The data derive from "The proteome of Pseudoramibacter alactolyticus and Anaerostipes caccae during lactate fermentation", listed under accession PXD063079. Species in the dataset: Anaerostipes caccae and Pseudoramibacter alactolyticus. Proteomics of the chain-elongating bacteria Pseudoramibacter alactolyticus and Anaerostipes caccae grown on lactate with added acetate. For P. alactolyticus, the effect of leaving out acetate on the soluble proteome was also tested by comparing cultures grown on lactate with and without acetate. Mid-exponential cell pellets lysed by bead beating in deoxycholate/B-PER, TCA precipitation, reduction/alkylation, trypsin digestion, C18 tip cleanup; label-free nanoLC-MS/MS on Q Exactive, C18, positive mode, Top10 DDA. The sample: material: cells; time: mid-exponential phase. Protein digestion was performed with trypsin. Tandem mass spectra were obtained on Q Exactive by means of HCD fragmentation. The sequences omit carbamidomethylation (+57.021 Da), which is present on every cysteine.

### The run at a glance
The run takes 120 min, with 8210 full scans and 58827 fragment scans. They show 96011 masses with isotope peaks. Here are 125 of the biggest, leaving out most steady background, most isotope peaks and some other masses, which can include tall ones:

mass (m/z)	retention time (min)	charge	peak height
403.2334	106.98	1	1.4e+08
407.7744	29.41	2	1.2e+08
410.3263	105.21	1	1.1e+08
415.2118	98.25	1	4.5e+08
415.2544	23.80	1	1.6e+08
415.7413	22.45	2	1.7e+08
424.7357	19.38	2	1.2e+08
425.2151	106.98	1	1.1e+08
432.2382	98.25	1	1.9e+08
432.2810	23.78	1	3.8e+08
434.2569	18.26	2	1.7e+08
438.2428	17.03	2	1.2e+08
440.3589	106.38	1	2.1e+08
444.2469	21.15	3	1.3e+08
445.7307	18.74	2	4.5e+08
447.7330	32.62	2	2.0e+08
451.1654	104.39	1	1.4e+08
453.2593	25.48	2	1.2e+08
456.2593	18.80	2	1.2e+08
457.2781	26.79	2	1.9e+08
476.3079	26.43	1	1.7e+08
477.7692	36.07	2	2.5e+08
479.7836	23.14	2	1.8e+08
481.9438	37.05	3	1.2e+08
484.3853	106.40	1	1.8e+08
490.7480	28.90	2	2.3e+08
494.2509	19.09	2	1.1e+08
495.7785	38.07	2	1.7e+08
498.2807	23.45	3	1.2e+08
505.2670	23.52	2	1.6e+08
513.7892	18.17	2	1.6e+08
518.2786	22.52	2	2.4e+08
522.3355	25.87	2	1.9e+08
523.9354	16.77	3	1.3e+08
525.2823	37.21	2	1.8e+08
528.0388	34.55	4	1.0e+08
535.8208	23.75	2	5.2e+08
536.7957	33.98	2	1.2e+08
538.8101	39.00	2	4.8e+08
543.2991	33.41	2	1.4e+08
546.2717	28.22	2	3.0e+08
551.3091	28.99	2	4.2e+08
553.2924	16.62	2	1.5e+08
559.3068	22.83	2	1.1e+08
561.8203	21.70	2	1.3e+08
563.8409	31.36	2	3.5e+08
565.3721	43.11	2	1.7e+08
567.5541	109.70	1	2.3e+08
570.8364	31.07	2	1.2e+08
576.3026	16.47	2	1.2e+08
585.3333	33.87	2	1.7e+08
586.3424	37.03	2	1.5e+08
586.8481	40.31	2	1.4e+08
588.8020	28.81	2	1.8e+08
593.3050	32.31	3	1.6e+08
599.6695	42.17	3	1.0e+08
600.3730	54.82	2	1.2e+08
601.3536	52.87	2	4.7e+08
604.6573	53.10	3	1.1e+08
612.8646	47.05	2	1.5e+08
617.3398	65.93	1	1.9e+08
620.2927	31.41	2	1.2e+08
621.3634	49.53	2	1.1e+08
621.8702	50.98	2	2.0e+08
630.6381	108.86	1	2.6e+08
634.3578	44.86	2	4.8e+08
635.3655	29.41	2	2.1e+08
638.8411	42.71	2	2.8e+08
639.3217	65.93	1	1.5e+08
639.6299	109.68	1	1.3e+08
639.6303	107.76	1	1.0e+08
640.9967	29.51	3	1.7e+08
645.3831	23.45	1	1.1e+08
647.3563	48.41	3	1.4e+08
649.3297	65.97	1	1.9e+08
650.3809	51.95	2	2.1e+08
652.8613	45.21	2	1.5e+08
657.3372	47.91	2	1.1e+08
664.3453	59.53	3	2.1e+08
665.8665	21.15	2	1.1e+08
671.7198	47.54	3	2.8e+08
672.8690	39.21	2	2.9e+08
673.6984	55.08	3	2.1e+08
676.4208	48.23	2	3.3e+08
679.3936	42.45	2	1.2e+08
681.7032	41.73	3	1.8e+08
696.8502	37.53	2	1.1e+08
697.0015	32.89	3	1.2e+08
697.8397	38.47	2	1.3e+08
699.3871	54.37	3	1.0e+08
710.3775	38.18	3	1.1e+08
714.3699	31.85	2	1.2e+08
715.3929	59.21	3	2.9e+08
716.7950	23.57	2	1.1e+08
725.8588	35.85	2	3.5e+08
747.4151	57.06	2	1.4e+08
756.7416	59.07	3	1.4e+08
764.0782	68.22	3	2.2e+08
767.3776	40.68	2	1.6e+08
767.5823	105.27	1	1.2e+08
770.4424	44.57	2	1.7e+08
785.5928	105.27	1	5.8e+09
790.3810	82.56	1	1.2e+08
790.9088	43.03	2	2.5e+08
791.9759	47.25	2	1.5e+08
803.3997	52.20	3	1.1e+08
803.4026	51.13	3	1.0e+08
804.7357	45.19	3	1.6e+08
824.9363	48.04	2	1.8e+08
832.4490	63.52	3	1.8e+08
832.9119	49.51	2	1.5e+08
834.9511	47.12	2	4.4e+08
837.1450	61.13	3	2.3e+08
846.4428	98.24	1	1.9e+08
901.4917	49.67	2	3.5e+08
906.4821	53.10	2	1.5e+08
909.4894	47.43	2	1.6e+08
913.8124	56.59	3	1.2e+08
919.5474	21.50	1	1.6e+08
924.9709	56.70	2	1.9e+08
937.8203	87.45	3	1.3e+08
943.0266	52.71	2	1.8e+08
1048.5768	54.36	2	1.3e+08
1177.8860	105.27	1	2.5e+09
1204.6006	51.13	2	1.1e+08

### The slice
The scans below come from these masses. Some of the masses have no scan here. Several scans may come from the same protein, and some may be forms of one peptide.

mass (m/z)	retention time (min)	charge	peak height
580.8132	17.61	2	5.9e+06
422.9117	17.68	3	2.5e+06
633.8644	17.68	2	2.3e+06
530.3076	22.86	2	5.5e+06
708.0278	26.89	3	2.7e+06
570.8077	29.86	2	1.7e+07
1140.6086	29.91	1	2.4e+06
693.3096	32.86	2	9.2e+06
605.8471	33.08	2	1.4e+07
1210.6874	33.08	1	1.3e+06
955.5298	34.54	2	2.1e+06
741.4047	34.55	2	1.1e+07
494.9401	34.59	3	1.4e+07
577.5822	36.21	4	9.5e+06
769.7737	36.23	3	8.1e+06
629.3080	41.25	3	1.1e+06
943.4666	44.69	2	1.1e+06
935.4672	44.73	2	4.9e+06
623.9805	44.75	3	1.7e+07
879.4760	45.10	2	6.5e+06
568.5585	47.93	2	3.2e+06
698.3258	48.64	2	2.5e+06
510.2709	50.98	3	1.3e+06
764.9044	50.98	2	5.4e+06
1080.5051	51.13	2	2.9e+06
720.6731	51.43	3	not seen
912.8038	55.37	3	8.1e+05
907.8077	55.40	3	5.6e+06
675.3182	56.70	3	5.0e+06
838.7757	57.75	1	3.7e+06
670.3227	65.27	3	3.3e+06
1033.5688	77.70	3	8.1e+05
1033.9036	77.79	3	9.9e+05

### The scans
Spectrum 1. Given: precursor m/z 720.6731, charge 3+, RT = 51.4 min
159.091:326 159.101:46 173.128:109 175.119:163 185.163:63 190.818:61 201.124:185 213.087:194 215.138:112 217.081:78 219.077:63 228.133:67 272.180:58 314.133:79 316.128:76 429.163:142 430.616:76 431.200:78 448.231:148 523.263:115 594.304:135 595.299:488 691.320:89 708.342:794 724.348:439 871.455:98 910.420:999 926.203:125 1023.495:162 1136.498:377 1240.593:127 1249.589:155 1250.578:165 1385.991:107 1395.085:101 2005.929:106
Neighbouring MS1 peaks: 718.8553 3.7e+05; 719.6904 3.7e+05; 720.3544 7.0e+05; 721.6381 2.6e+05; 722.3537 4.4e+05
Top hit: AVSHGAANPDTDIWEFWSR picked at isotope +1 (confidence 0.99)
Source protein: Alcohol dehydrogenase, iron-dependent (ANACAC_01728, B0MDT5, Anaerostipes caccae)
Ions assigned:
| m/z | ion |
|---|---|
| 159.091 | W immonium |
| 175.119 | y1 |
| 213.087 | int. PD |
| 217.081 | int. DT |
| 314.133 | int. PDT |
| 316.128 | int. WE |
| 429.163 | int. PDTD |
| 431.200 | y3-NH3 |
| 448.231 | y3 |
| 523.263 | b6 |
| 594.304 | b7 |
| 595.299 | y4 |
| 691.320 | b8-NH3 |
| 708.342 | b8 |
| 724.348 | y5 |
| 910.420 | y6 |
| 1136.498 | b12 |
| 1249.589 | b13 |

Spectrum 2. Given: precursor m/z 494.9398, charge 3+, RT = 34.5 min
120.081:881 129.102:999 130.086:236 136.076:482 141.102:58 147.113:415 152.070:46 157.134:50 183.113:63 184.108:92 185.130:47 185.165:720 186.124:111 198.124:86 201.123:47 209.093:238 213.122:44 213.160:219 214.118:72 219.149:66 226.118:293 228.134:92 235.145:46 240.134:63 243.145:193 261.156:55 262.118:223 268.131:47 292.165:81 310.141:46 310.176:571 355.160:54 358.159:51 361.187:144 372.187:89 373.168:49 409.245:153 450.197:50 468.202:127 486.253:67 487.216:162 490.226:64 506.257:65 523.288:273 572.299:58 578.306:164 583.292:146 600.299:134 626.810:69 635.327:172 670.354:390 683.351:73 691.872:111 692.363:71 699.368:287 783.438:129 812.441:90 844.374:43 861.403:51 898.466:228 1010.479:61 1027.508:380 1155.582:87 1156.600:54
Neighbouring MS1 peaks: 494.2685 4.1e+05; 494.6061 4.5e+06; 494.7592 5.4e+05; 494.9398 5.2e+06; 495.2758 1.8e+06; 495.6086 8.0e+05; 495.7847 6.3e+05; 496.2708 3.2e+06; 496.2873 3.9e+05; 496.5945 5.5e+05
Top hit: VLNKEDIFNVYK picked at isotope +1 (confidence 0.99)
Source protein: Alcohol dehydrogenase, iron-dependent (ANACAC_01728, B0MDT5, Anaerostipes caccae)
Ions assigned:
| m/z | ion |
|---|---|
| 120.081 | F immonium |
| 129.102 | y1-H2O |
| 130.086 | y1-NH3 |
| 136.076 | Y immonium |
| 147.113 | y1 |
| 185.165 | a2 |
| 186.124 | int. NV-CO |
| 213.160 | b2 |
| 214.118 | int. NV |
| 219.149 | b4-H2O^2 |
| 228.134 | int. LN |
| 243.145 | int. NK |
| 262.118 | int. FN |
| 292.165 | y2-H2O |
| 310.176 | y2 |
| 355.160 | int. KED-H2O |
| 358.159 | int. EDI |
| 361.187 | int. FNV |
| 372.187 | int. NKE |
| 373.168 | int. KED |
| 409.245 | y3 |
| 486.253 | int. KEDI |
| 487.216 | int. NKED |
| 490.226 | int. DIFN |
| 506.257 | y4-NH3 |
| 523.288 | y4 |
| 578.306 | y9^2 |
| 626.810 | y10-NH3^2 |
| 635.327 | y10^2 |
| 670.354 | y5 |
| 683.351 | y11-NH3^2 |
| 691.872 | y11^2 |
| 699.368 | b6 |
| 783.438 | y6 |
| 898.466 | y7 |
| 1010.479 | y8-NH3 |
| 1027.508 | y8 |

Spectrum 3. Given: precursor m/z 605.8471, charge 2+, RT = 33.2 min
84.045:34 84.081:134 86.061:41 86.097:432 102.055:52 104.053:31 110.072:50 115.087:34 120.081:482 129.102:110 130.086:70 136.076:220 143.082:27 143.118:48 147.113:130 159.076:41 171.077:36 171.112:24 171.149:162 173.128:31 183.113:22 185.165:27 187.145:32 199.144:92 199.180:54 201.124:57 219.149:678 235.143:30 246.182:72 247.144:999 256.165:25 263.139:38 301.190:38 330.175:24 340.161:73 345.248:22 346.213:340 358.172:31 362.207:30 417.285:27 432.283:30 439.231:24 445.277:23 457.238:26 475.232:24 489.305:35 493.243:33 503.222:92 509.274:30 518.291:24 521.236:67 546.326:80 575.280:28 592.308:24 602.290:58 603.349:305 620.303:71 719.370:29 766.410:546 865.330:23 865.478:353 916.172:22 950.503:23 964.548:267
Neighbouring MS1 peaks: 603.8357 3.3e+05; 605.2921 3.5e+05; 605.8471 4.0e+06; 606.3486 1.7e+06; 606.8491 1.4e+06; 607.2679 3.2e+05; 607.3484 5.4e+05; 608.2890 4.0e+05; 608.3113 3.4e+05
Top hit: VFVVYGGGSVVK (confidence 0.99)
Source protein: Alcohol dehydrogenase, iron-dependent (ANACAC_01728, B0MDT5, Anaerostipes caccae)
Ions assigned:
| m/z | ion |
|---|---|
| 84.081 | K-NH3 immonium |
| 120.081 | F immonium |
| 129.102 | y1-H2O |
| 130.086 | y1-NH3 |
| 136.076 | Y immonium |
| 147.113 | y1 |
| 171.149 | int. VV-CO |
| 199.144 | int. VV |
| 219.149 | a2 |
| 235.143 | int. VY-CO |
| 246.182 | y2 |
| 247.144 | b2 |
| 263.139 | int. VY |
| 345.248 | y3 |
| 346.213 | b3 |
| 362.207 | int. VVY |
| 417.285 | a4 |
| 432.283 | y4 |
| 445.277 | b4 |
| 489.305 | y5 |
| 509.274 | int. FVVY |
| 546.326 | y6 |
| 603.349 | y7 |
| 766.410 | y8 |
| 865.478 | y9 |
| 964.548 | y10 |

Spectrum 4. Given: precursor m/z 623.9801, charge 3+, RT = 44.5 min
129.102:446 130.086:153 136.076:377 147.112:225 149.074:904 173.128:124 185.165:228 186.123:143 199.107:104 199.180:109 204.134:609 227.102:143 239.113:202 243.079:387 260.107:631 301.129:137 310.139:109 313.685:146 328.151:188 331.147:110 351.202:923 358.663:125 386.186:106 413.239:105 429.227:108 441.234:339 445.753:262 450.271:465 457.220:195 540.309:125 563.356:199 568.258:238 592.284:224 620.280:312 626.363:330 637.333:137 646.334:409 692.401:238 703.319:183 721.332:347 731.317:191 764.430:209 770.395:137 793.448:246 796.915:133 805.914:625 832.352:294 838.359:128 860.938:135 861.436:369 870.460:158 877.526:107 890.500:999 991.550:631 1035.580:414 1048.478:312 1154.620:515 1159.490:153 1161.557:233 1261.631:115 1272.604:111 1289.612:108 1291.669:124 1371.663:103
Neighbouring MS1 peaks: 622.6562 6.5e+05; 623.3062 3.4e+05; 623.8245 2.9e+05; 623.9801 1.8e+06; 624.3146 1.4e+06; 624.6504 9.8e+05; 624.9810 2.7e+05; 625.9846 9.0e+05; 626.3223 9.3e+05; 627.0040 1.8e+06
Top hit: MQAFTHYTPTEIVFGK (confidence 0.99)
Source protein: Alcohol dehydrogenase, iron-dependent (ANACAC_01728, B0MDT5, Anaerostipes caccae)
Ions assigned:
| m/z | ion |
|---|---|
| 129.102 | y1-H2O |
| 130.086 | y1-NH3 |
| 136.076 | Y immonium |
| 147.112 | y1 |
| 186.123 | y2-H2O |
| 199.107 | int. TP |
| 204.134 | y2 |
| 239.113 | int. TH |
| 243.079 | b2-NH3 |
| 260.107 | b2 |
| 301.129 | int. HY |
| 310.139 | int. PTE-H2O |
| 328.151 | int. PTE |
| 331.147 | b3 |
| 351.202 | y3 |
| 358.663 | b6^2 |
| 386.186 | int. FTH |
| 441.234 | int. PTEI |
| 445.753 | y8^2 |
| 450.271 | y4 |
| 457.220 | int. AFTH |
| 563.356 | y5 |
| 637.333 | y11-H2O^2 |
| 646.334 | y11^2 |
| 692.401 | y6 |
| 770.395 | y13^2 |
| 793.448 | y7 |
| 796.915 | y14-H2O^2 |
| 805.914 | y14^2 |
| 860.938 | y15-H2O^2 |
| 861.436 | y15-NH3^2 |
| 890.500 | y8 |
| 991.550 | y9 |
| 1154.620 | y10 |
| 1291.669 | y11 |

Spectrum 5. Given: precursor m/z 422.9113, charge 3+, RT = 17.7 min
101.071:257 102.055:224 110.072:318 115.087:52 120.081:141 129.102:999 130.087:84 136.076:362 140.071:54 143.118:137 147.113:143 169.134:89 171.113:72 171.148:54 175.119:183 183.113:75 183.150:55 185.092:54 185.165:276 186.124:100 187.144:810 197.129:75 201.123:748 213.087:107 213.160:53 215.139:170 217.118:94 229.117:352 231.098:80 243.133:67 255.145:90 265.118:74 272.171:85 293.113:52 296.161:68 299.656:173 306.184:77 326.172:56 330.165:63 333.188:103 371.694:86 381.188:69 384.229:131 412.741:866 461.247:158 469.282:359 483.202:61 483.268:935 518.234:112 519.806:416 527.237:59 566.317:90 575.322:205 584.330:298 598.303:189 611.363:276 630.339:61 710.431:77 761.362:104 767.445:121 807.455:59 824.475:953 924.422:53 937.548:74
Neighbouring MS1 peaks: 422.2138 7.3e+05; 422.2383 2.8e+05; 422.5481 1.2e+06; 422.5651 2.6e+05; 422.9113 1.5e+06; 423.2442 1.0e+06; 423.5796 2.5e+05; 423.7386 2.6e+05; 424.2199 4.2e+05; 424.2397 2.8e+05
Top hit: VETIGGVKPNPR (confidence 0.99)
Source protein: Alcohol dehydrogenase, iron-dependent (ANACAC_01728, B0MDT5, Anaerostipes caccae)
Ions assigned:
| m/z | ion |
|---|---|
| 102.055 | E immonium |
| 143.118 | int. IG-CO |
| 171.113 | int. IG |
| 175.119 | y1 |
| 187.144 | int. TI-CO |
| 197.129 | int. TI-H2O |
| 201.123 | a2 |
| 213.087 | int. ET-H2O |
| 215.139 | int. TI |
| 229.117 | b2 |
| 231.098 | int. ET |
| 255.145 | y2-NH3 |
| 272.171 | y2 |
| 306.184 | y5^2 |
| 330.165 | b3 |
| 384.229 | y7^2 |
| 412.741 | y8^2 |
| 469.282 | y9^2 |
| 483.268 | y4 |
| 519.806 | y10^2 |
| 575.322 | y11-H2O^2 |
| 584.330 | y11^2 |
| 611.363 | y5 |
| 710.431 | y6 |
| 767.445 | y7 |
| 807.455 | y8-NH3 |
| 824.475 | y8 |
| 937.548 | y9 |

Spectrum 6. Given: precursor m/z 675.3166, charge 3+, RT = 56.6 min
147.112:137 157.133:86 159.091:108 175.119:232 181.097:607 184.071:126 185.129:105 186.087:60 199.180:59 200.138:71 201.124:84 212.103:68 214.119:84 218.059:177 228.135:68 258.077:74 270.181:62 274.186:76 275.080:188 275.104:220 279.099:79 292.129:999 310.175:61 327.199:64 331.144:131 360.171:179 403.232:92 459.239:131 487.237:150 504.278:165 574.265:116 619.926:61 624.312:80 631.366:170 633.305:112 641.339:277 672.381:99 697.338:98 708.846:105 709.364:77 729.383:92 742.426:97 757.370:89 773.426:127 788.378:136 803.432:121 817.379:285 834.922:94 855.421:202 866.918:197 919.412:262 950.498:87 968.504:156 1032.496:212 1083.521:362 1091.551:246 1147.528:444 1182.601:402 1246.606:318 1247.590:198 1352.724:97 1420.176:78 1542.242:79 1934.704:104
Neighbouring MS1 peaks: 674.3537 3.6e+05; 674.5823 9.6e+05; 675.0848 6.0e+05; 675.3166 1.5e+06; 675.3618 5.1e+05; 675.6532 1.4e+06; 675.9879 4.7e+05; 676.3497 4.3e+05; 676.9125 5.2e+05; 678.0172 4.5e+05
Top hit: YQVGCGIVDIMM[Oxidation]HTLDR (confidence 0.98)
Source protein: Alcohol dehydrogenase, iron-dependent (ANACAC_01728, B0MDT5, Anaerostipes caccae)
Ions assigned:
| m/z | ion |
|---|---|
| 175.119 | y1 |
| 270.181 | int. GIV |
| 275.080 | int. GCG |
| 275.104 | b2-NH3 |
| 292.129 | b2 |
| 331.144 | int. CGI |
| 403.232 | y3 |
| 504.278 | y4 |
| 574.265 | y9^2 |
| 624.312 | y5-NH3 |
| 641.339 | y5 |
| 708.846 | y12^2 |
| 788.378 | y6 |
| 817.379 | y14^2 |
| 866.918 | y15^2 |
| 919.412 | y7 |
| 968.504 | y8-CH4SO |
| 1032.496 | y8 |
| 1083.521 | y9-CH4SO |
| 1147.528 | y9 |
| 1182.601 | y10-CH4SO |
| 1246.606 | y10 |

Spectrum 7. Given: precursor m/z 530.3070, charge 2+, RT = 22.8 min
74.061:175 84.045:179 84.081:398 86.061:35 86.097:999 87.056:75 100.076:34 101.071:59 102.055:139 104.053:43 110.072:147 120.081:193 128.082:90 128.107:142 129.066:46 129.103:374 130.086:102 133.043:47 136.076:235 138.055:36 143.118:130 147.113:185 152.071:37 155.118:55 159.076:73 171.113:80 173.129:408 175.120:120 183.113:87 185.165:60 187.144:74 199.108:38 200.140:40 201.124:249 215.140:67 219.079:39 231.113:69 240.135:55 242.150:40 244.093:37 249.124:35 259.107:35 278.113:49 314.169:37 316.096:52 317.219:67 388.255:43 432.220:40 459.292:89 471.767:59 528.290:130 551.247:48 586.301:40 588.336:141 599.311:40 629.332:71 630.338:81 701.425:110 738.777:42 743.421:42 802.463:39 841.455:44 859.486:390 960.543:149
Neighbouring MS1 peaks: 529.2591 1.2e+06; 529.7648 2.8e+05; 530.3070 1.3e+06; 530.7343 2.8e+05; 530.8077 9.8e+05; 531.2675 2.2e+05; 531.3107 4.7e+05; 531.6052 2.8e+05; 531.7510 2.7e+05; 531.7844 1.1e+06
Top hit: VTGTLEAAGLK (confidence 0.99)
Source protein: Alcohol dehydrogenase, iron-dependent (ANACAC_01728, B0MDT5, Anaerostipes caccae)
Ions assigned:
| m/z | ion |
|---|---|
| 74.061 | T immonium |
| 84.045 | E-H2O immonium |
| 84.081 | K-NH3 immonium |
| 86.097 | L/I immonium |
| 101.071 | int. AG-CO |
| 102.055 | E immonium |
| 129.066 | int. AG |
| 129.103 | y1-H2O |
| 130.086 | y1-NH3 |
| 143.118 | int. GL-CO |
| 147.113 | y1 |
| 159.076 | int. TG |
| 171.113 | int. GL |
| 173.129 | a2 |
| 183.113 | b2-H2O |
| 187.144 | int. TL-CO |
| 201.124 | b2 |
| 215.140 | int. TL |
| 240.135 | b3-H2O |
| 242.150 | int. AGL |
| 314.169 | int. LEA |
| 317.219 | y3 |
| 388.255 | y4 |
| 459.292 | y5 |
| 471.767 | y10-H2O^2 |
| 588.336 | y6 |
| 701.425 | y7 |
| 802.463 | y8 |
| 859.486 | y9 |
| 960.543 | y10 |

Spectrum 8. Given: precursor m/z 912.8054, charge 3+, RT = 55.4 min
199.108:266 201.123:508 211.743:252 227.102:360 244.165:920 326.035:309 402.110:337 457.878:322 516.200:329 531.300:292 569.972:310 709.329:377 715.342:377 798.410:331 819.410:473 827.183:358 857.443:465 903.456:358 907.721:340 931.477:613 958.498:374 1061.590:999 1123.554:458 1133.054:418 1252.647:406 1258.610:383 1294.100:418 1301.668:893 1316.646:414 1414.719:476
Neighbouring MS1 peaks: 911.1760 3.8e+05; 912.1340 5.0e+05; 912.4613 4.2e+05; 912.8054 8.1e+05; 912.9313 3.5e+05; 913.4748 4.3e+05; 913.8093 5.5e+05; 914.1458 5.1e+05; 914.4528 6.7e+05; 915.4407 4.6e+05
Top hit: GLSTDLNRPEFAIM[Oxidation]NPELTYTLPK (confidence 0.60) / something unlisted (confidence 0.40)
Source protein: Alcohol dehydrogenase, iron-dependent (ANACAC_01728, B0MDT5, Anaerostipes caccae), if the peptide is right
Ions assigned:
| m/z | ion |
|---|---|
| 244.165 | y2 |
| 531.300 | y9^2 |
| 857.443 | b8 |
| 931.477 | y16-H2O^2 |
| 1061.590 | y9 |
| 1301.668 | b12 |
| 1414.719 | b13 |

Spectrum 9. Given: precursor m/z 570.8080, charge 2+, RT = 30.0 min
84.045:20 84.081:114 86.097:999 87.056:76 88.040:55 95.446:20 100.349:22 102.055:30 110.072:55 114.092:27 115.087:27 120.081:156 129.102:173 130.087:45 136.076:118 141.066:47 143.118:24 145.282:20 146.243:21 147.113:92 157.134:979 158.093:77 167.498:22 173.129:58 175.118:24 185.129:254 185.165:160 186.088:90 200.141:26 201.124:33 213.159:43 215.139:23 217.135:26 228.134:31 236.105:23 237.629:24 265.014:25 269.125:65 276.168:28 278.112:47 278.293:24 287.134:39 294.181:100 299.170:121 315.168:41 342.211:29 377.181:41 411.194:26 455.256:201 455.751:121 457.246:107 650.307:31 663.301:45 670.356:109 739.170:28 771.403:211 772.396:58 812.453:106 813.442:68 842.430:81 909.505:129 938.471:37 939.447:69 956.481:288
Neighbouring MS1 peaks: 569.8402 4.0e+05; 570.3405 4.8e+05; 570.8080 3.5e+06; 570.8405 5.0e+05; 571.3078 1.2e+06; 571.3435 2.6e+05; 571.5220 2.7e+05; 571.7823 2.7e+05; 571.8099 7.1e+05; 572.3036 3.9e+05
Top hit: AINATVNYFK (confidence 0.99)
Source protein: Alcohol dehydrogenase, iron-dependent (ANACAC_01728, B0MDT5, Anaerostipes caccae)
Ions assigned:
| m/z | ion |
|---|---|
| 84.081 | K-NH3 immonium |
| 86.097 | L/I immonium |
| 87.056 | N immonium |
| 120.081 | F immonium |
| 129.102 | y1-H2O |
| 130.087 | y1-NH3 |
| 136.076 | Y immonium |
| 147.113 | y1 |
| 157.134 | a2 |
| 158.093 | int. NA-CO |
| 173.129 | int. TV-CO |
| 185.129 | b2 |
| 186.088 | int. NA |
| 200.141 | int. IN-CO |
| 201.124 | int. TV |
| 228.134 | int. IN |
| 269.125 | int. NAT-H2O |
| 276.168 | y2-H2O |
| 278.112 | int. NY |
| 287.134 | int. NAT |
| 294.181 | y2 |
| 299.170 | b3 |
| 315.168 | int. TVN |
| 377.181 | int. VNY |
| 457.246 | y3 |
| 670.356 | y5 |
| 771.403 | y6 |
| 842.430 | y7 |
| 938.471 | y8-H2O |
| 939.447 | y8-NH3 |
| 956.481 | y8 |

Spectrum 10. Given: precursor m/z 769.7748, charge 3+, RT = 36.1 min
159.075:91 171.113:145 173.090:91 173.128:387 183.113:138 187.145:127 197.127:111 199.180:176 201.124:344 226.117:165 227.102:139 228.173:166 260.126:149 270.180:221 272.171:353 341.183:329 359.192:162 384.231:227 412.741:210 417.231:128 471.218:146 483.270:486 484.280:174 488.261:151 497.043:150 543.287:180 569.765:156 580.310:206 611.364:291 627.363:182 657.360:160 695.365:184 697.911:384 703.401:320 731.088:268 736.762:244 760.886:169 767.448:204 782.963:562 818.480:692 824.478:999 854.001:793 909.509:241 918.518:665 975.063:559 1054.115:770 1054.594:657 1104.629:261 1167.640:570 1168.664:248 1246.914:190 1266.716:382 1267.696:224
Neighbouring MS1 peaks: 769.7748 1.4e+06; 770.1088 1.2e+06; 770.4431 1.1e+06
Compared with scan 5, the neutral mass is about 1040.59 Da heavier. The peaks in common include that scan's y2, y4, y5, y7, y7^2, y8 and y8^2. Moved by the same mass, divided by the ion's charge: that scan's y11^2 to 1104.629 (y22^2 here).
Top hit: VTGTLEAAGLKVETIGGVKPNPR (confidence 0.99)
Source protein: Alcohol dehydrogenase, iron-dependent (ANACAC_01728, B0MDT5, Anaerostipes caccae)
Ions assigned:
| m/z | ion |
|---|---|
| 159.075 | int. TG |
| 171.113 | int. GL |
| 173.128 | a2 |
| 183.113 | b2-H2O |
| 201.124 | b2 |
| 228.173 | int. KV |
| 260.126 | int. TGT |
| 272.171 | y2 |
| 341.183 | b4-H2O |
| 359.192 | b4 |
| 384.231 | y7^2 |
| 412.741 | y8^2 |
| 483.270 | y4 |
| 611.364 | y5 |
| 697.911 | y13^2 |
| 767.448 | y7 |
| 782.963 | y15^2 |
| 818.480 | y16^2 |
| 824.478 | y8 |
| 854.001 | y17^2 |
| 909.509 | y18-H2O^2 |
| 918.518 | y18^2 |
| 975.063 | y19^2 |
| 1104.629 | y22^2 |
| 1167.640 | y11 |
| 1266.716 | y12 |

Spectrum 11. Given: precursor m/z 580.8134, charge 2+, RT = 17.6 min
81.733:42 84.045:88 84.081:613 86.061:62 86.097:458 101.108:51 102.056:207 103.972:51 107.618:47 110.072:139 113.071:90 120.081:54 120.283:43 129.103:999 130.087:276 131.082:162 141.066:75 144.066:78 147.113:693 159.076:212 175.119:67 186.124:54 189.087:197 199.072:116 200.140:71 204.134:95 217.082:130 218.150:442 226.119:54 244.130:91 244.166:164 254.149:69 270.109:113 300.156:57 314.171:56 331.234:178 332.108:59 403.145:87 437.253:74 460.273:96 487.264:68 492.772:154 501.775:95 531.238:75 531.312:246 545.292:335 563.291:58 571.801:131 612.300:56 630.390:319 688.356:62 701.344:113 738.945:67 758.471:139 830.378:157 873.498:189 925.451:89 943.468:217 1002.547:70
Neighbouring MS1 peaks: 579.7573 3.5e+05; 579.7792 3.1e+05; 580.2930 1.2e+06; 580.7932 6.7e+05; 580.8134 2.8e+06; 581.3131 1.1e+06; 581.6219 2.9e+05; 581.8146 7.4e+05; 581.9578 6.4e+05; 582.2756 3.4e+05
Top hit: ASEDKVAELAK (confidence 0.99)
Source protein: Alcohol dehydrogenase, iron-dependent (ANACAC_01728, B0MDT5, Anaerostipes caccae)
Ions assigned:
| m/z | ion |
|---|---|
| 84.045 | E-H2O immonium |
| 84.081 | K-NH3 immonium |
| 86.097 | L/I immonium |
| 101.108 | K immonium |
| 102.056 | E immonium |
| 129.103 | y1-H2O |
| 130.087 | y1-NH3 |
| 131.082 | a2 |
| 141.066 | b2-H2O |
| 147.113 | y1 |
| 159.076 | b2 |
| 189.087 | int. SE-CO |
| 199.072 | int. SE-H2O |
| 200.140 | y2-H2O |
| 217.082 | int. SE |
| 218.150 | y2 |
| 244.130 | int. DK |
| 270.109 | b3-H2O |
| 300.156 | int. VAE |
| 314.171 | int. AEL |
| 331.234 | y3 |
| 332.108 | int. SED |
| 403.145 | b4 |
| 437.253 | y8^2 |
| 460.273 | y4 |
| 492.772 | y9-H2O^2 |
| 501.775 | y9^2 |
| 531.238 | b5 |
| 531.312 | y5 |
| 545.292 | y10^2 |
| 571.801 | p-H2O^2 |
| 612.300 | b6-H2O |
| 630.390 | y6 |
| 701.344 | b7 |
| 758.471 | y7 |
| 830.378 | b8 |
| 873.498 | y8 |
| 925.451 | b9-H2O |
| 943.468 | b9 |
| 1002.547 | y9 |

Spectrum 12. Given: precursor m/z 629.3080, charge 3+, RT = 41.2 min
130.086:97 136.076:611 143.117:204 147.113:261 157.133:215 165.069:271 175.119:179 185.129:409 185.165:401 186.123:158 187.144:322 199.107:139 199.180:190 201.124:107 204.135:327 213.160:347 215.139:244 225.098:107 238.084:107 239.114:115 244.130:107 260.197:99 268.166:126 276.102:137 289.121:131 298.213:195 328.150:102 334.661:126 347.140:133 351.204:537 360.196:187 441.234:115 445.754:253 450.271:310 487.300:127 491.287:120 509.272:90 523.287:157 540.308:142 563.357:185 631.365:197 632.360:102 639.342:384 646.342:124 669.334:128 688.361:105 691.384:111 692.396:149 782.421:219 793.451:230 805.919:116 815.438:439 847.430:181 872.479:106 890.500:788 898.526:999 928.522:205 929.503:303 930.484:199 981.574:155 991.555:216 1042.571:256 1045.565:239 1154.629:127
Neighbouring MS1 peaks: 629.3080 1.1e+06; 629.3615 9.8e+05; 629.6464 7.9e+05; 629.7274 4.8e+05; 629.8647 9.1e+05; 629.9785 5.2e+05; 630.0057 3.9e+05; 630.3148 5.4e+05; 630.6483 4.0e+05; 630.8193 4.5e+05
Relative to scan 4, this peptide measures about 15.98 Da heavier. The peaks in common include that scan's y6, y7, y8, y8^2, y9, y10, y11^2 and y14^2. Shifted by that mass: that scan's b3 to 347.140.
Top hit: M[Oxidation]QAFTHYTPTEIVFGK (confidence 0.90)
Source protein: Alcohol dehydrogenase, iron-dependent (ANACAC_01728, B0MDT5, Anaerostipes caccae)
Ions assigned:
| m/z | ion |
|---|---|
| 130.086 | y1-NH3 |
| 136.076 | Y immonium |
| 147.113 | y1 |
| 186.123 | y2-H2O |
| 204.135 | y2 |
| 276.102 | b2 |
| 328.150 | int. PTE |
| 347.140 | b3 |
| 351.204 | y3 |
| 441.234 | int. PTEI |
| 445.754 | y8^2 |
| 450.271 | y4 |
| 540.308 | int. PTEIV |
| 563.357 | y5 |
| 646.342 | y11^2 |
| 688.361 | y12-NH3^2 |
| 692.396 | y6 |
| 793.451 | y7 |
| 805.919 | y14^2 |
| 872.479 | y8-H2O |
| 890.500 | y8 |
| 991.555 | y9 |
| 1154.629 | y10 |
Probable co-eluting peptide: VIM[Oxidation]PAVLEEIK, charge 2, m/z 629.36; its peaks: b2 213.160, y2 260.197, b3 360.196, y5 631.365, y8 898.526, y9 1045.565

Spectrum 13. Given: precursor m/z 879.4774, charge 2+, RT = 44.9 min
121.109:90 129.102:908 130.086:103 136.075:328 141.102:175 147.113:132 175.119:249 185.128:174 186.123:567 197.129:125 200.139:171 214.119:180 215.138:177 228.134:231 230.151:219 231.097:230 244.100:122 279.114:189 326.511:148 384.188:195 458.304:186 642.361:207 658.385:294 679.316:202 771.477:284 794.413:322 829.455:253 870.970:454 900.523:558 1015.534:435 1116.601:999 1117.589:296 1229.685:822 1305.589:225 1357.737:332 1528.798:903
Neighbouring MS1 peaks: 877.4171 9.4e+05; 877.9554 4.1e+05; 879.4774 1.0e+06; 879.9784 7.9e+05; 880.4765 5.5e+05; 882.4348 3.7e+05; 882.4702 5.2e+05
Top hit: TKGNQLTDEIAEGLLR (confidence 0.99)
Source protein: Alcohol dehydrogenase, iron-dependent (ANACAC_01728, B0MDT5, Anaerostipes caccae)
Ions assigned:
| m/z | ion |
|---|---|
| 175.119 | y1 |
| 185.128 | int. IA |
| 186.123 | int. KG |
| 197.129 | int. LT-H2O |
| 215.138 | int. LT |
| 230.151 | b2 |
| 384.188 | b4-NH3 |
| 458.304 | y4 |
| 642.361 | b6 |
| 658.385 | y6 |
| 771.477 | y7 |
| 870.970 | p-NH3^2 |
| 900.523 | y8 |
| 1015.534 | y9 |
| 1116.601 | y10 |
| 1229.685 | y11 |
| 1357.737 | y12 |
| 1528.798 | y14 |

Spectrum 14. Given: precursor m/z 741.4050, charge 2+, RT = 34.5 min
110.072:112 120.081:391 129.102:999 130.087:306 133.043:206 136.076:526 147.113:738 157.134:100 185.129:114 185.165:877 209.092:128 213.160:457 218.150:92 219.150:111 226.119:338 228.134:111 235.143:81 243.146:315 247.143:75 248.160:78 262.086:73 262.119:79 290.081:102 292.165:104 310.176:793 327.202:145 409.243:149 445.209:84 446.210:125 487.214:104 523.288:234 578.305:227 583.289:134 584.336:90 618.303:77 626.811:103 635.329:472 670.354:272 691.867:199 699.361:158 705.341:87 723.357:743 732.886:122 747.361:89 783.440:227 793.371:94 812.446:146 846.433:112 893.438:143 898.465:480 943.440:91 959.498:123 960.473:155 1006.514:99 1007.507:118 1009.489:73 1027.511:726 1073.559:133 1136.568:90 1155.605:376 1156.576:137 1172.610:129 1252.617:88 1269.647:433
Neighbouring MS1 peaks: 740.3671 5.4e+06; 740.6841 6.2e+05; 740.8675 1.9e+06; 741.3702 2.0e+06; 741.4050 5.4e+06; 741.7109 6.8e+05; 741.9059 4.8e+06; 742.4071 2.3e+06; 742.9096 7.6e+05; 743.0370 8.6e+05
Top hit: VLNKEDIFNVYK (confidence 0.99)
Source protein: Alcohol dehydrogenase, iron-dependent (ANACAC_01728, B0MDT5, Anaerostipes caccae)
Ions assigned:
| m/z | ion |
|---|---|
| 120.081 | F immonium |
| 129.102 | y1-H2O |
| 130.087 | y1-NH3 |
| 136.076 | Y immonium |
| 147.113 | y1 |
| 185.165 | a2 |
| 213.160 | b2 |
| 228.134 | int. LN |
| 243.146 | int. NK |
| 262.119 | int. FN |
| 292.165 | y2-H2O |
| 310.176 | y2 |
| 327.202 | b3 |
| 409.243 | y3 |
| 487.214 | int. NKED |
| 523.288 | y4 |
| 578.305 | y9^2 |
| 584.336 | b5 |
| 626.811 | y10-NH3^2 |
| 635.329 | y10^2 |
| 670.354 | y5 |
| 691.867 | y11^2 |
| 699.361 | b6 |
| 732.886 | p-NH3^2 |
| 783.440 | y6 |
| 812.446 | b7 |
| 898.465 | y7 |
| 1009.489 | y8-H2O |
| 1027.511 | y8 |
| 1073.559 | b9 |
| 1155.605 | y9 |
| 1252.617 | y10-NH3 |
| 1269.647 | y10 |

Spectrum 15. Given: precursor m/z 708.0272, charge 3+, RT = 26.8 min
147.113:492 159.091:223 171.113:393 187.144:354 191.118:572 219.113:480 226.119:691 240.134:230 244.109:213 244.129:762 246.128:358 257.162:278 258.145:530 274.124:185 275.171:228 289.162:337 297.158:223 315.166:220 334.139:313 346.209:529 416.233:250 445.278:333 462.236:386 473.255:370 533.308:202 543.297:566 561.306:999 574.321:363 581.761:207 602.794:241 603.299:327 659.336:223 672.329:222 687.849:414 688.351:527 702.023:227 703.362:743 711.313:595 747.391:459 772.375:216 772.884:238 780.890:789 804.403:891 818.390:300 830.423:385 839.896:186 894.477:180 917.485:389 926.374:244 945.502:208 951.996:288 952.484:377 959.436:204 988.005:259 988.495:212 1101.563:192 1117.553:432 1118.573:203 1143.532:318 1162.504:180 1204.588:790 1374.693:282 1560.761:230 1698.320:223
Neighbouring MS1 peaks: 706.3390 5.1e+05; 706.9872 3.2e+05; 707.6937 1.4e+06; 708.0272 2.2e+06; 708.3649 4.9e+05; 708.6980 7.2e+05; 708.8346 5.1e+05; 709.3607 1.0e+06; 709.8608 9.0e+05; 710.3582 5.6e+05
Top hit: FADKVWGISGDNKEEVAQK picked at isotope +1 (confidence 0.99)
Source protein: Alcohol dehydrogenase, iron-dependent (ANACAC_01728, B0MDT5, Anaerostipes caccae)
Ions assigned:
| m/z | ion |
|---|---|
| 147.113 | y1 |
| 159.091 | W immonium |
| 171.113 | int. GI |
| 191.118 | a2 |
| 219.113 | b2 |
| 244.109 | int. WG |
| 244.129 | int. DK |
| 257.162 | y2-H2O |
| 258.145 | y2-NH3 |
| 275.171 | y2 |
| 315.166 | int. ADK |
| 334.139 | b3 |
| 346.209 | y3 |
| 416.233 | y7^2 |
| 445.278 | y4 |
| 462.236 | b4 |
| 473.255 | y8^2 |
| 533.308 | a5 |
| 543.297 | b5-H2O |
| 561.306 | b5 |
| 574.321 | y5 |
| 602.794 | y11^2 |
| 603.299 | y11^2 M+1 |
| 659.336 | y12^2 |
| 687.849 | y13^2 |
| 688.351 | y13^2 M+1 |
| 702.023 | p-NH3^3 |
| 703.362 | y6 |
| 747.391 | b6 |
| 772.375 | y14-NH3^2 |
| 772.884 | y14-NH3^2 M+1 |
| 780.890 | y14^2 |
| 804.403 | b7 |
| 830.423 | y15^2 |
| 894.477 | y16^2 |
| 917.485 | b8 |
| 945.502 | y8 |
| 951.996 | y17^2 |
| 1117.553 | y10 |
| 1204.588 | y11 |
| 1374.693 | y13 |
| 1560.761 | y14 |

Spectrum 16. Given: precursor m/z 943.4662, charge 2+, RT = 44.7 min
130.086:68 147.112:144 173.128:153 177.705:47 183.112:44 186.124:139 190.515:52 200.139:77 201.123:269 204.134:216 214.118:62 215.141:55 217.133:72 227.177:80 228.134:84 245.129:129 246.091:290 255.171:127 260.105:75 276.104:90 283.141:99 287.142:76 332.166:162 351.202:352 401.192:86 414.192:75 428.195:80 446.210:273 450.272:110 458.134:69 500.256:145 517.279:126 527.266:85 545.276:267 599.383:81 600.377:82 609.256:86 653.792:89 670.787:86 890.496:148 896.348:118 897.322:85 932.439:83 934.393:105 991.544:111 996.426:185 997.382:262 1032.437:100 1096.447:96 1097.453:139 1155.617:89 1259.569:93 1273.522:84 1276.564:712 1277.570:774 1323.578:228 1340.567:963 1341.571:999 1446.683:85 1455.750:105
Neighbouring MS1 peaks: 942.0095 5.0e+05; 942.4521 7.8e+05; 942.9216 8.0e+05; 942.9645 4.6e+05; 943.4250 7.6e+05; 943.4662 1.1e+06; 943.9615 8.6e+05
Same neutral mass as scan 12, at another charge, but 3 min later. The peaks in common include scan 12's b2, y1, y2, y3, y4, y8 and y9.
Top hit: M[Oxidation]QAFTHYTPTEIVFGK (confidence 0.99)
Source protein: Alcohol dehydrogenase, iron-dependent (ANACAC_01728, B0MDT5, Anaerostipes caccae)
Ions assigned:
| m/z | ion |
|---|---|
| 130.086 | y1-NH3 |
| 147.112 | y1 |
| 186.124 | y2-H2O |
| 204.134 | y2 |
| 276.104 | b2 |
| 283.141 | b3-CH4SO |
| 351.202 | y3 |
| 450.272 | y4 |
| 890.496 | y8 |
| 991.544 | y9 |
| 996.426 | b8 |
| 1259.569 | b11-CH4SO |
| 1323.578 | b11 |

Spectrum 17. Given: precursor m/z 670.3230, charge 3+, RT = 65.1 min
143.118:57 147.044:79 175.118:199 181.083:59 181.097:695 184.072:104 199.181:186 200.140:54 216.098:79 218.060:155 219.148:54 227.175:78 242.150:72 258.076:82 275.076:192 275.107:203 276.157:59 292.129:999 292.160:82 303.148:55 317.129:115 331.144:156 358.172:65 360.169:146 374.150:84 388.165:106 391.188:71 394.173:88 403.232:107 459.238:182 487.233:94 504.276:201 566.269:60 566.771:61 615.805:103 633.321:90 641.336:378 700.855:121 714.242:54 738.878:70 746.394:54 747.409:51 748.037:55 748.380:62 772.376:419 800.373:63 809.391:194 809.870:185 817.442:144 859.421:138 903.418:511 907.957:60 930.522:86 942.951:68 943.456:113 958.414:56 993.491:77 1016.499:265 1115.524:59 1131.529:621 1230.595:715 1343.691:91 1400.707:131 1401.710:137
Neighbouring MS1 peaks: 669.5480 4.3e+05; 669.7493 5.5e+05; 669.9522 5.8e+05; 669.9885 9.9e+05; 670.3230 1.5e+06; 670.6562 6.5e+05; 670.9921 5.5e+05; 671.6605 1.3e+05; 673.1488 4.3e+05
Top hit: YQVGCGIVDIMMHTLDR picked at isotope +1 (confidence 0.99)
Source protein: Alcohol dehydrogenase, iron-dependent (ANACAC_01728, B0MDT5, Anaerostipes caccae)
Ions assigned:
| m/z | ion |
|---|---|
| 175.118 | y1 |
| 218.060 | int. GC |
| 275.107 | b2-NH3 |
| 292.129 | b2 |
| 317.129 | int. VGC |
| 331.144 | int. CGI |
| 374.150 | int. VGCG |
| 388.165 | int. GCGI |
| 403.232 | y3 |
| 504.276 | y4 |
| 566.269 | y9^2 |
| 566.771 | y9^2 M+1 |
| 615.805 | y10^2 |
| 641.336 | y5 |
| 700.855 | y12^2 |
| 772.376 | y6 |
| 800.373 | y14-H2O^2 |
| 809.391 | y14^2 |
| 859.421 | b8-H2O |
| 903.418 | y7 |
| 1016.499 | y8 |
| 1131.529 | y9 |
| 1230.595 | y10 |
| 1343.691 | y11 |
| 1400.707 | y12 |
| 1401.710 | y12 M+1 |

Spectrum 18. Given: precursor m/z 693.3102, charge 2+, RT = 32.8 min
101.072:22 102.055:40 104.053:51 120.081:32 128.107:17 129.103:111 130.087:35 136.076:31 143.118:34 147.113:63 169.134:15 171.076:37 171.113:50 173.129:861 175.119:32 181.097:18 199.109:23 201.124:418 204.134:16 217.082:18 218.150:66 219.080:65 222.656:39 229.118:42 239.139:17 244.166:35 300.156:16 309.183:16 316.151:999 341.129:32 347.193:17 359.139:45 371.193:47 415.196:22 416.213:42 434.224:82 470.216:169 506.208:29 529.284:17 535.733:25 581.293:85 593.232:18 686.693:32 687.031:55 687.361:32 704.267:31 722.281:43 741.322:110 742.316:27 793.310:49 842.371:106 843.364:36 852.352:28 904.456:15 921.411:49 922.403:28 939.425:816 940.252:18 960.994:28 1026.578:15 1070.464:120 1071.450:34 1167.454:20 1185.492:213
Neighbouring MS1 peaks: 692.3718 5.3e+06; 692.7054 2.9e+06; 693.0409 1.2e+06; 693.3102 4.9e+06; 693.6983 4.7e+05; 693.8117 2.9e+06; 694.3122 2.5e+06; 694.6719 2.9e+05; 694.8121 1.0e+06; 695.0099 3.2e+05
Top hit: SLDMPTCFSEAK (confidence 0.99)
Source protein: Alcohol dehydrogenase, iron-dependent (ANACAC_01728, B0MDT5, Anaerostipes caccae)
Ions assigned:
| m/z | ion |
|---|---|
| 102.055 | E immonium |
| 104.053 | M immonium |
| 120.081 | F immonium |
| 129.103 | y1-H2O |
| 130.087 | y1-NH3 |
| 147.113 | y1 |
| 171.113 | int. PT-CO |
| 173.129 | a2 |
| 181.097 | int. PT-H2O |
| 199.109 | int. PT |
| 201.124 | b2 |
| 217.082 | int. SE |
| 218.150 | y2 |
| 229.118 | int. LD |
| 316.151 | b3 |
| 341.129 | int. PTC-H2O |
| 347.193 | y3 |
| 359.139 | int. PTC |
| 416.213 | y4-H2O |
| 434.224 | y4 |
| 470.216 | y8^2 |
| 506.208 | int. PTCF |
| 535.733 | y9^2 |
| 581.293 | y5 |
| 722.281 | int. PTCFSE |
| 741.322 | y6 |
| 842.371 | y7 |
| 921.411 | y8-H2O |
| 922.403 | y8-NH3 |
| 939.425 | y8 |
| 1070.464 | y9 |
| 1185.492 | y10 |

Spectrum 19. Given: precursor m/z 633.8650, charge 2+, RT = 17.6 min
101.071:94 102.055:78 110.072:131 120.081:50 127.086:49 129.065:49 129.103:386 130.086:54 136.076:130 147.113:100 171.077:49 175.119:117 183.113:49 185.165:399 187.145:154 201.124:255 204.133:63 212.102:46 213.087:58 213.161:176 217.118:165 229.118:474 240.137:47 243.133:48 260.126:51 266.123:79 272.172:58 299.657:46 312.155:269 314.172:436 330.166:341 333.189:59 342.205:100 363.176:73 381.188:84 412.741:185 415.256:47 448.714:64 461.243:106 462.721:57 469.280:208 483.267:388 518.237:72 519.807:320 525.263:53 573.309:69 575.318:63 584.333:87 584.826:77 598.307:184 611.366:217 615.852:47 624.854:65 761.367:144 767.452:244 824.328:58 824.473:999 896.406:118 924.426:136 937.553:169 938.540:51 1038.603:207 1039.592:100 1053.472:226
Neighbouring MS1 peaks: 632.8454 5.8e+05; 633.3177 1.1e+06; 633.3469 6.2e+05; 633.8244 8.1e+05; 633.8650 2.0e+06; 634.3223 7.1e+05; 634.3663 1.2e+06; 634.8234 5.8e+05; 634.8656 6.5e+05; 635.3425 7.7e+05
The same neutral mass as scan 5, in a different charge state and at about the same time. The peaks in common include scan 5's y5, y7, y8, y8^2, y9, y9^2, y10^2 and y11^2.
Top hit: VETIGGVKPNPR (confidence 0.99)
Source protein: Alcohol dehydrogenase, iron-dependent (ANACAC_01728, B0MDT5, Anaerostipes caccae)
Ions assigned:
| m/z | ion |
|---|---|
| 102.055 | E immonium |
| 175.119 | y1 |
| 201.124 | a2 |
| 212.102 | int. PN |
| 229.118 | b2 |
| 272.172 | y2 |
| 312.155 | b3-H2O |
| 330.166 | b3 |
| 412.741 | y8^2 |
| 469.280 | y9^2 |
| 483.267 | y4 |
| 519.807 | y10^2 |
| 575.318 | y11-H2O^2 |
| 584.333 | y11^2 |
| 611.366 | y5 |
| 624.854 | p-H2O^2 |
| 767.452 | y7 |
| 824.473 | y8 |
| 937.553 | y9 |
| 1038.603 | y10 |
Probable co-eluting peptide: VIEYYHQSAR, charge 2, m/z 633.32; its peaks: b2 213.161, y3 333.189, b3 342.205, y4 461.243, y5 598.307, y6 761.367, y7 924.426, y8 1053.472

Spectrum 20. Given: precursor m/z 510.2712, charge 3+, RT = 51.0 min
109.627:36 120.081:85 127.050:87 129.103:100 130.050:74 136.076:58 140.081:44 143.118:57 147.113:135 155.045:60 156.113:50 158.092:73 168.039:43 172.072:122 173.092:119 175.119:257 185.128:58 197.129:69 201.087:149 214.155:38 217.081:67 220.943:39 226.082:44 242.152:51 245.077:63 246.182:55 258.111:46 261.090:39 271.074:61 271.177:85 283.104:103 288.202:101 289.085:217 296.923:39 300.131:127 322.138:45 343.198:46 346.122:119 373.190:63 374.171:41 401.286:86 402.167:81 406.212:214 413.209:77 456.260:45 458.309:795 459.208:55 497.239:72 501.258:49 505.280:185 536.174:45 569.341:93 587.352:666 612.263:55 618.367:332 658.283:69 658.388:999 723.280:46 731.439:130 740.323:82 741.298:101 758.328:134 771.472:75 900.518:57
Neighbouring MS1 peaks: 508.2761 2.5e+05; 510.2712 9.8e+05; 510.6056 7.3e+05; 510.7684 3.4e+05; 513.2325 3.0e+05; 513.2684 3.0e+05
Compared with scan 13, this peptide measures about 229.15 Da lighter. Shared peaks include scan 13's y1, y4, y6, y7 and y8. Moved by the same mass: that scan's b6 to 413.209 (b4 here).
Top hit: GNQLTDEIAEGLLR (confidence 0.99)
Source protein: Alcohol dehydrogenase, iron-dependent (ANACAC_01728, B0MDT5, Anaerostipes caccae)
Ions assigned:
| m/z | ion |
|---|---|
| 155.045 | b2-NH3 |
| 158.092 | y1-NH3 |
| 172.072 | b2 |
| 173.092 | int. AE-CO |
| 175.119 | y1 |
| 185.128 | int. IA |
| 201.087 | int. AE |
| 214.155 | int. QL-CO |
| 217.081 | int. TD |
| 242.152 | int. QL |
| 245.077 | int. DE |
| 271.177 | y2-NH3 |
| 283.104 | b3-NH3 |
| 288.202 | y2 |
| 300.131 | b3 |
| 343.198 | int. QLT |
| 346.122 | int. TDE |
| 401.286 | y3 |
| 413.209 | b4 |
| 458.309 | y4 |
| 459.208 | int. LTDE |
| 497.239 | b5-NH3 |
| 569.341 | y5-H2O |
| 587.352 | y5 |
| 612.263 | b6-NH3 |
| 658.388 | y6 |
| 740.323 | b7-H2O |
| 741.298 | b7-NH3 |
| 758.328 | b7 |
| 771.472 | y7 |
| 900.518 | y8 |

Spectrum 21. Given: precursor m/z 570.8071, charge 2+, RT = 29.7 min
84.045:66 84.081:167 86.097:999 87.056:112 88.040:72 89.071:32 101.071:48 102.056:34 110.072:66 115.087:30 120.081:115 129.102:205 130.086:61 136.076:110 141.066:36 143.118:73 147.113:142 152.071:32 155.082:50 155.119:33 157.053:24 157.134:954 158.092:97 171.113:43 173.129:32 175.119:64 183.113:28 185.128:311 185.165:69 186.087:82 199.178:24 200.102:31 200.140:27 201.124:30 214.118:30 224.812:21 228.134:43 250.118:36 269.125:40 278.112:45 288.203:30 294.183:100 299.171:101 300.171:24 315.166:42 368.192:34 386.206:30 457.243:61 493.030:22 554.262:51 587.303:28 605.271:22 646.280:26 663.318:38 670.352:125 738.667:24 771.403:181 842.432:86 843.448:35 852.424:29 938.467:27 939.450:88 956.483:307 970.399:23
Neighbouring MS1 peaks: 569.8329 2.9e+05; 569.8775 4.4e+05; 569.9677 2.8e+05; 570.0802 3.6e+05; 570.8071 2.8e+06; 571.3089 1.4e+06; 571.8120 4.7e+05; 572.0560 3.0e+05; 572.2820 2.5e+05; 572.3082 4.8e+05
Same precursor as scan 9 and at about the same time. Shared peaks include scan 9's b2, b3, y1, y2, y3, y5, y6 and y8.
Top hit: AINATVNYFK (confidence 0.99)
Source protein: Alcohol dehydrogenase, iron-dependent (ANACAC_01728, B0MDT5, Anaerostipes caccae)
Ions assigned:
| m/z | ion |
|---|---|
| 84.081 | K-NH3 immonium |
| 86.097 | L/I immonium |
| 87.056 | N immonium |
| 120.081 | F immonium |
| 129.102 | y1-H2O |
| 130.086 | y1-NH3 |
| 136.076 | Y immonium |
| 147.113 | y1 |
| 157.134 | a2 |
| 158.092 | int. NA-CO |
| 173.129 | int. TV-CO |
| 183.113 | int. TV-H2O |
| 185.128 | b2 |
| 186.087 | int. NA |
| 200.140 | int. IN-CO |
| 201.124 | int. TV |
| 214.118 | int. VN |
| 228.134 | int. IN |
| 250.118 | int. NY-CO |
| 278.112 | int. NY |
| 294.183 | y2 |
| 299.171 | b3 |
| 315.166 | int. TVN |
| 386.206 | y6^2 |
| 457.243 | y3 |
| 554.262 | y4-NH3 |
| 670.352 | y5 |
| 771.403 | y6 |
| 938.467 | y8-H2O |
| 939.450 | y8-NH3 |
| 956.483 | y8 |

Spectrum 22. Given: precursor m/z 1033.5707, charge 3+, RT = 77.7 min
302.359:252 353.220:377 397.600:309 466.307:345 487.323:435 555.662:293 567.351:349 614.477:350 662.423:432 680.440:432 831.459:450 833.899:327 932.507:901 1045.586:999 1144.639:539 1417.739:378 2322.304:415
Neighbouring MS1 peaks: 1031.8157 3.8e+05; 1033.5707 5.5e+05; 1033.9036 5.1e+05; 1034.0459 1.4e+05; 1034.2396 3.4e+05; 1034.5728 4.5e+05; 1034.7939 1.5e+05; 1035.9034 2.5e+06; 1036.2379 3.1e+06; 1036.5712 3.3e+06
Top hit: TLPVGVILTLAAAGSETSDSAVLTNTEIQVK (confidence 0.90)
Source protein: Alcohol dehydrogenase, iron-dependent (ANACAC_01728, B0MDT5, Anaerostipes caccae)
Ions assigned:
| m/z | ion |
|---|---|
| 353.220 | int. PVGV |
| 487.323 | y4 |
| 567.351 | b6 |
| 662.423 | b7-H2O |
| 680.440 | b7 |
| 831.459 | y7 |
| 932.507 | y8 |
| 1045.586 | y9 |
| 1144.639 | y10 |
| 1417.739 | y13 |

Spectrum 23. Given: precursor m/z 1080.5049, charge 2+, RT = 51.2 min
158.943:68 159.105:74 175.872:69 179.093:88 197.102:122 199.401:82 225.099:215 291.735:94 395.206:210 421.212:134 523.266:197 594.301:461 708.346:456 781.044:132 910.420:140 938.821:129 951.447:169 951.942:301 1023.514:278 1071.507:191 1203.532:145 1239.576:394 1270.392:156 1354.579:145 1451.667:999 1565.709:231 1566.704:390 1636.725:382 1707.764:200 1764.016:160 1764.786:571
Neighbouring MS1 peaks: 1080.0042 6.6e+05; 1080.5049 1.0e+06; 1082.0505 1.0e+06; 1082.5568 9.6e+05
Top hit: AVSHGAANPDTDIWEFWSR picked at isotope +1 (confidence 0.99)
Source protein: Alcohol dehydrogenase, iron-dependent (ANACAC_01728, B0MDT5, Anaerostipes caccae)
Ions assigned:
| m/z | ion |
|---|---|
| 197.102 | int. SH-CO |
| 225.099 | int. SH |
| 395.206 | b4 |
| 523.266 | b6 |
| 594.301 | b7 |
| 708.346 | b8 |
| 910.420 | y6 |
| 951.447 | y16^2 |
| 951.942 | y16^2 M+1 |
| 1023.514 | y7 |
| 1071.507 | p-NH3^2 |
| 1239.576 | y9 |
| 1451.667 | y11 |
| 1565.709 | y12 |
| 1566.704 | y12 M+1 |
| 1636.725 | y13 |
| 1707.764 | y14 |
| 1764.786 | y15 |

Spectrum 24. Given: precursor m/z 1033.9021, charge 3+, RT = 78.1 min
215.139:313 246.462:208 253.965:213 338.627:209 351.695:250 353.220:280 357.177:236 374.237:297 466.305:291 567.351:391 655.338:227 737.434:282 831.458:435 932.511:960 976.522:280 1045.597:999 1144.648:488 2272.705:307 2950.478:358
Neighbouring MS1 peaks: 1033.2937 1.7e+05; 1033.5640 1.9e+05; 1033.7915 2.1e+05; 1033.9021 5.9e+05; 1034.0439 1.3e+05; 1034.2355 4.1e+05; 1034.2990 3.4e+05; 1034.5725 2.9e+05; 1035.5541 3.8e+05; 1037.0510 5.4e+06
Top hit: TLPVGVILTLAAAGSETSDSAVLTNTEIQVK picked at isotope +1 (confidence 0.60) / something unlisted (confidence 0.40)
Source protein: Alcohol dehydrogenase, iron-dependent (ANACAC_01728, B0MDT5, Anaerostipes caccae), if the peptide is right
Ions assigned:
| m/z | ion |
|---|---|
| 215.139 | b2 |
| 353.220 | int. PVGV |
| 374.237 | y3 |
| 466.305 | int. PVGVI |
| 567.351 | b6 |
| 831.458 | y7 |
| 932.511 | y8 |
| 1045.597 | y9 |
| 1144.648 | y10 |

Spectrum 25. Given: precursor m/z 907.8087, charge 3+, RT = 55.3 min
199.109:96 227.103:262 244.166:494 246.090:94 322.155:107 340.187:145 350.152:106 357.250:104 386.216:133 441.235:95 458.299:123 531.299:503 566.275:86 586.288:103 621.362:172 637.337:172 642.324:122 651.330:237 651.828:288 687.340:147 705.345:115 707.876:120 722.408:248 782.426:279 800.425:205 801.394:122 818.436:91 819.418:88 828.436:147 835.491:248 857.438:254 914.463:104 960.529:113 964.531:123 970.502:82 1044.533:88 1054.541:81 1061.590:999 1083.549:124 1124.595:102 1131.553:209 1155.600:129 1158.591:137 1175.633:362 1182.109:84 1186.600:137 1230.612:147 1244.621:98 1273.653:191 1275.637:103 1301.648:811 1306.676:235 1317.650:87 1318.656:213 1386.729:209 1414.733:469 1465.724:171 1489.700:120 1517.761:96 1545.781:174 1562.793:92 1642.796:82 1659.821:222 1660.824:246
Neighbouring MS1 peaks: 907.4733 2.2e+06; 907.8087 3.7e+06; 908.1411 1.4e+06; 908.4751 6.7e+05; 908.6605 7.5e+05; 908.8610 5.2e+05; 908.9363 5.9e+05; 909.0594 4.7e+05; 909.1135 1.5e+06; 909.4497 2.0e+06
Top hit: GLSTDLNRPEFAIMNPELTYTLPK picked at isotope +1 (confidence 0.99)
Source protein: Alcohol dehydrogenase, iron-dependent (ANACAC_01728, B0MDT5, Anaerostipes caccae)
Ions assigned:
| m/z | ion |
|---|---|
| 199.109 | int. PE-CO |
| 227.103 | int. PE |
| 244.166 | y2 |
| 246.090 | int. MN |
| 340.187 | int. PEL |
| 357.250 | y3 |
| 441.235 | int. PELT |
| 458.299 | y4 |
| 531.299 | y9^2 |
| 621.362 | y5 |
| 642.324 | b12-H2O^2 |
| 651.330 | b12^2 |
| 651.828 | b12^2 M+1 |
| 705.345 | int. PELTYT |
| 707.876 | b13^2 |
| 722.408 | y6 |
| 835.491 | y7 |
| 857.438 | b8 |
| 964.531 | y8 |
| 1061.590 | y9 |
| 1083.549 | b10 |
| 1158.591 | y10-NH3 |
| 1175.633 | y10 |
| 1230.612 | b11 |
| 1273.653 | a12 |
| 1275.637 | y22^2 |
| 1301.648 | b12 |
| 1306.676 | y11 |
| 1414.733 | b13 |
| 1545.781 | b14 |
| 1642.796 | b15-NH3 |
| 1659.821 | b15 |
| 1660.824 | b15 M+1 |

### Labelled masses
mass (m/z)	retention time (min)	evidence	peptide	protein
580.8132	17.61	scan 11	ASEDKVAELAK	Alcohol dehydrogenase, iron-dependent (B0MDT5)
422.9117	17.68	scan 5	VETIGGVKPNPR	Alcohol dehydrogenase, iron-dependent (B0MDT5)
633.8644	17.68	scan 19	VETIGGVKPNPR	Alcohol dehydrogenase, iron-dependent (B0MDT5)
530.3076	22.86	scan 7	VTGTLEAAGLK	Alcohol dehydrogenase, iron-dependent (B0MDT5)
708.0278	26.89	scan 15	FADKVWGISGDNKEEVAQK picked at isotope +1	Alcohol dehydrogenase, iron-dependent (B0MDT5)
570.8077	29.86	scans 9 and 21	AINATVNYFK	Alcohol dehydrogenase, iron-dependent (B0MDT5)
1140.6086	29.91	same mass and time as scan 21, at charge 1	AINATVNYFK	Alcohol dehydrogenase, iron-dependent (B0MDT5)
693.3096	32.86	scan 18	SLDMPTCFSEAK	Alcohol dehydrogenase, iron-dependent (B0MDT5)
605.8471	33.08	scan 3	VFVVYGGGSVVK	Alcohol dehydrogenase, iron-dependent (B0MDT5)
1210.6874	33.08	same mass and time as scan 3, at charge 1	VFVVYGGGSVVK	Alcohol dehydrogenase, iron-dependent (B0MDT5)
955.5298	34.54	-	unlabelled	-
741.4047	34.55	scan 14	VLNKEDIFNVYK	Alcohol dehydrogenase, iron-dependent (B0MDT5)
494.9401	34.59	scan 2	VLNKEDIFNVYK picked at isotope +1	Alcohol dehydrogenase, iron-dependent (B0MDT5)
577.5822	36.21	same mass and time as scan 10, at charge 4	VTGTLEAAGLKVETIGGVKPNPR	Alcohol dehydrogenase, iron-dependent (B0MDT5)
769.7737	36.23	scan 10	VTGTLEAAGLKVETIGGVKPNPR	Alcohol dehydrogenase, iron-dependent (B0MDT5)
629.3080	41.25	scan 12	M[Oxidation]QAFTHYTPTEIVFGK	Alcohol dehydrogenase, iron-dependent (B0MDT5)
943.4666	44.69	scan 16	M[Oxidation]QAFTHYTPTEIVFGK	Alcohol dehydrogenase, iron-dependent (B0MDT5)
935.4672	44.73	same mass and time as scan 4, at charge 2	MQAFTHYTPTEIVFGK	Alcohol dehydrogenase, iron-dependent (B0MDT5)
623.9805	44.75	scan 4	MQAFTHYTPTEIVFGK	Alcohol dehydrogenase, iron-dependent (B0MDT5)
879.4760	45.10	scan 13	TKGNQLTDEIAEGLLR	Alcohol dehydrogenase, iron-dependent (B0MDT5)
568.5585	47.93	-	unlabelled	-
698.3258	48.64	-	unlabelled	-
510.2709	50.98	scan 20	GNQLTDEIAEGLLR	Alcohol dehydrogenase, iron-dependent (B0MDT5)
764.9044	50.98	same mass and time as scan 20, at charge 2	GNQLTDEIAEGLLR	Alcohol dehydrogenase, iron-dependent (B0MDT5)
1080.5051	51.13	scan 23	AVSHGAANPDTDIWEFWSR picked at isotope +1	Alcohol dehydrogenase, iron-dependent (B0MDT5)
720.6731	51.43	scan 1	AVSHGAANPDTDIWEFWSR picked at isotope +1	Alcohol dehydrogenase, iron-dependent (B0MDT5)
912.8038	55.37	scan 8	GLSTDLNRPEFAIM[Oxidation]NPELTYTLPK (uncertain)	Alcohol dehydrogenase, iron-dependent (B0MDT5), if the peptide is right
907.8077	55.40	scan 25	GLSTDLNRPEFAIMNPELTYTLPK picked at isotope +1	Alcohol dehydrogenase, iron-dependent (B0MDT5)
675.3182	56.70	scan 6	YQVGCGIVDIMM[Oxidation]HTLDR	Alcohol dehydrogenase, iron-dependent (B0MDT5)
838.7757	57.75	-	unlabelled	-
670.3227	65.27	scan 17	YQVGCGIVDIMMHTLDR picked at isotope +1	Alcohol dehydrogenase, iron-dependent (B0MDT5)
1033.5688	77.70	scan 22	TLPVGVILTLAAAGSETSDSAVLTNTEIQVK	Alcohol dehydrogenase, iron-dependent (B0MDT5)
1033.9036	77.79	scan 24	TLPVGVILTLAAAGSETSDSAVLTNTEIQVK picked at isotope +1 (uncertain)	Alcohol dehydrogenase, iron-dependent (B0MDT5), if the peptide is right

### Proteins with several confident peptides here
- Scans 1, 2, 3, 4, 5, 6, 7, 9, 10, 11, 12, 13, 14, 15, 16, 17, 18, 19, 20, 21, 22, 23 and 25: 16 peptides of Alcohol dehydrogenase, iron-dependent (ANACAC_01728, B0MDT5, Anaerostipes caccae). These scans cover residues 3-29, 36-47, 54-76, 109-127, 134-164, 166-206, 211-226, 311-351 and 381-392 of its 396 residues. Scans 8 and 24 may belong here too.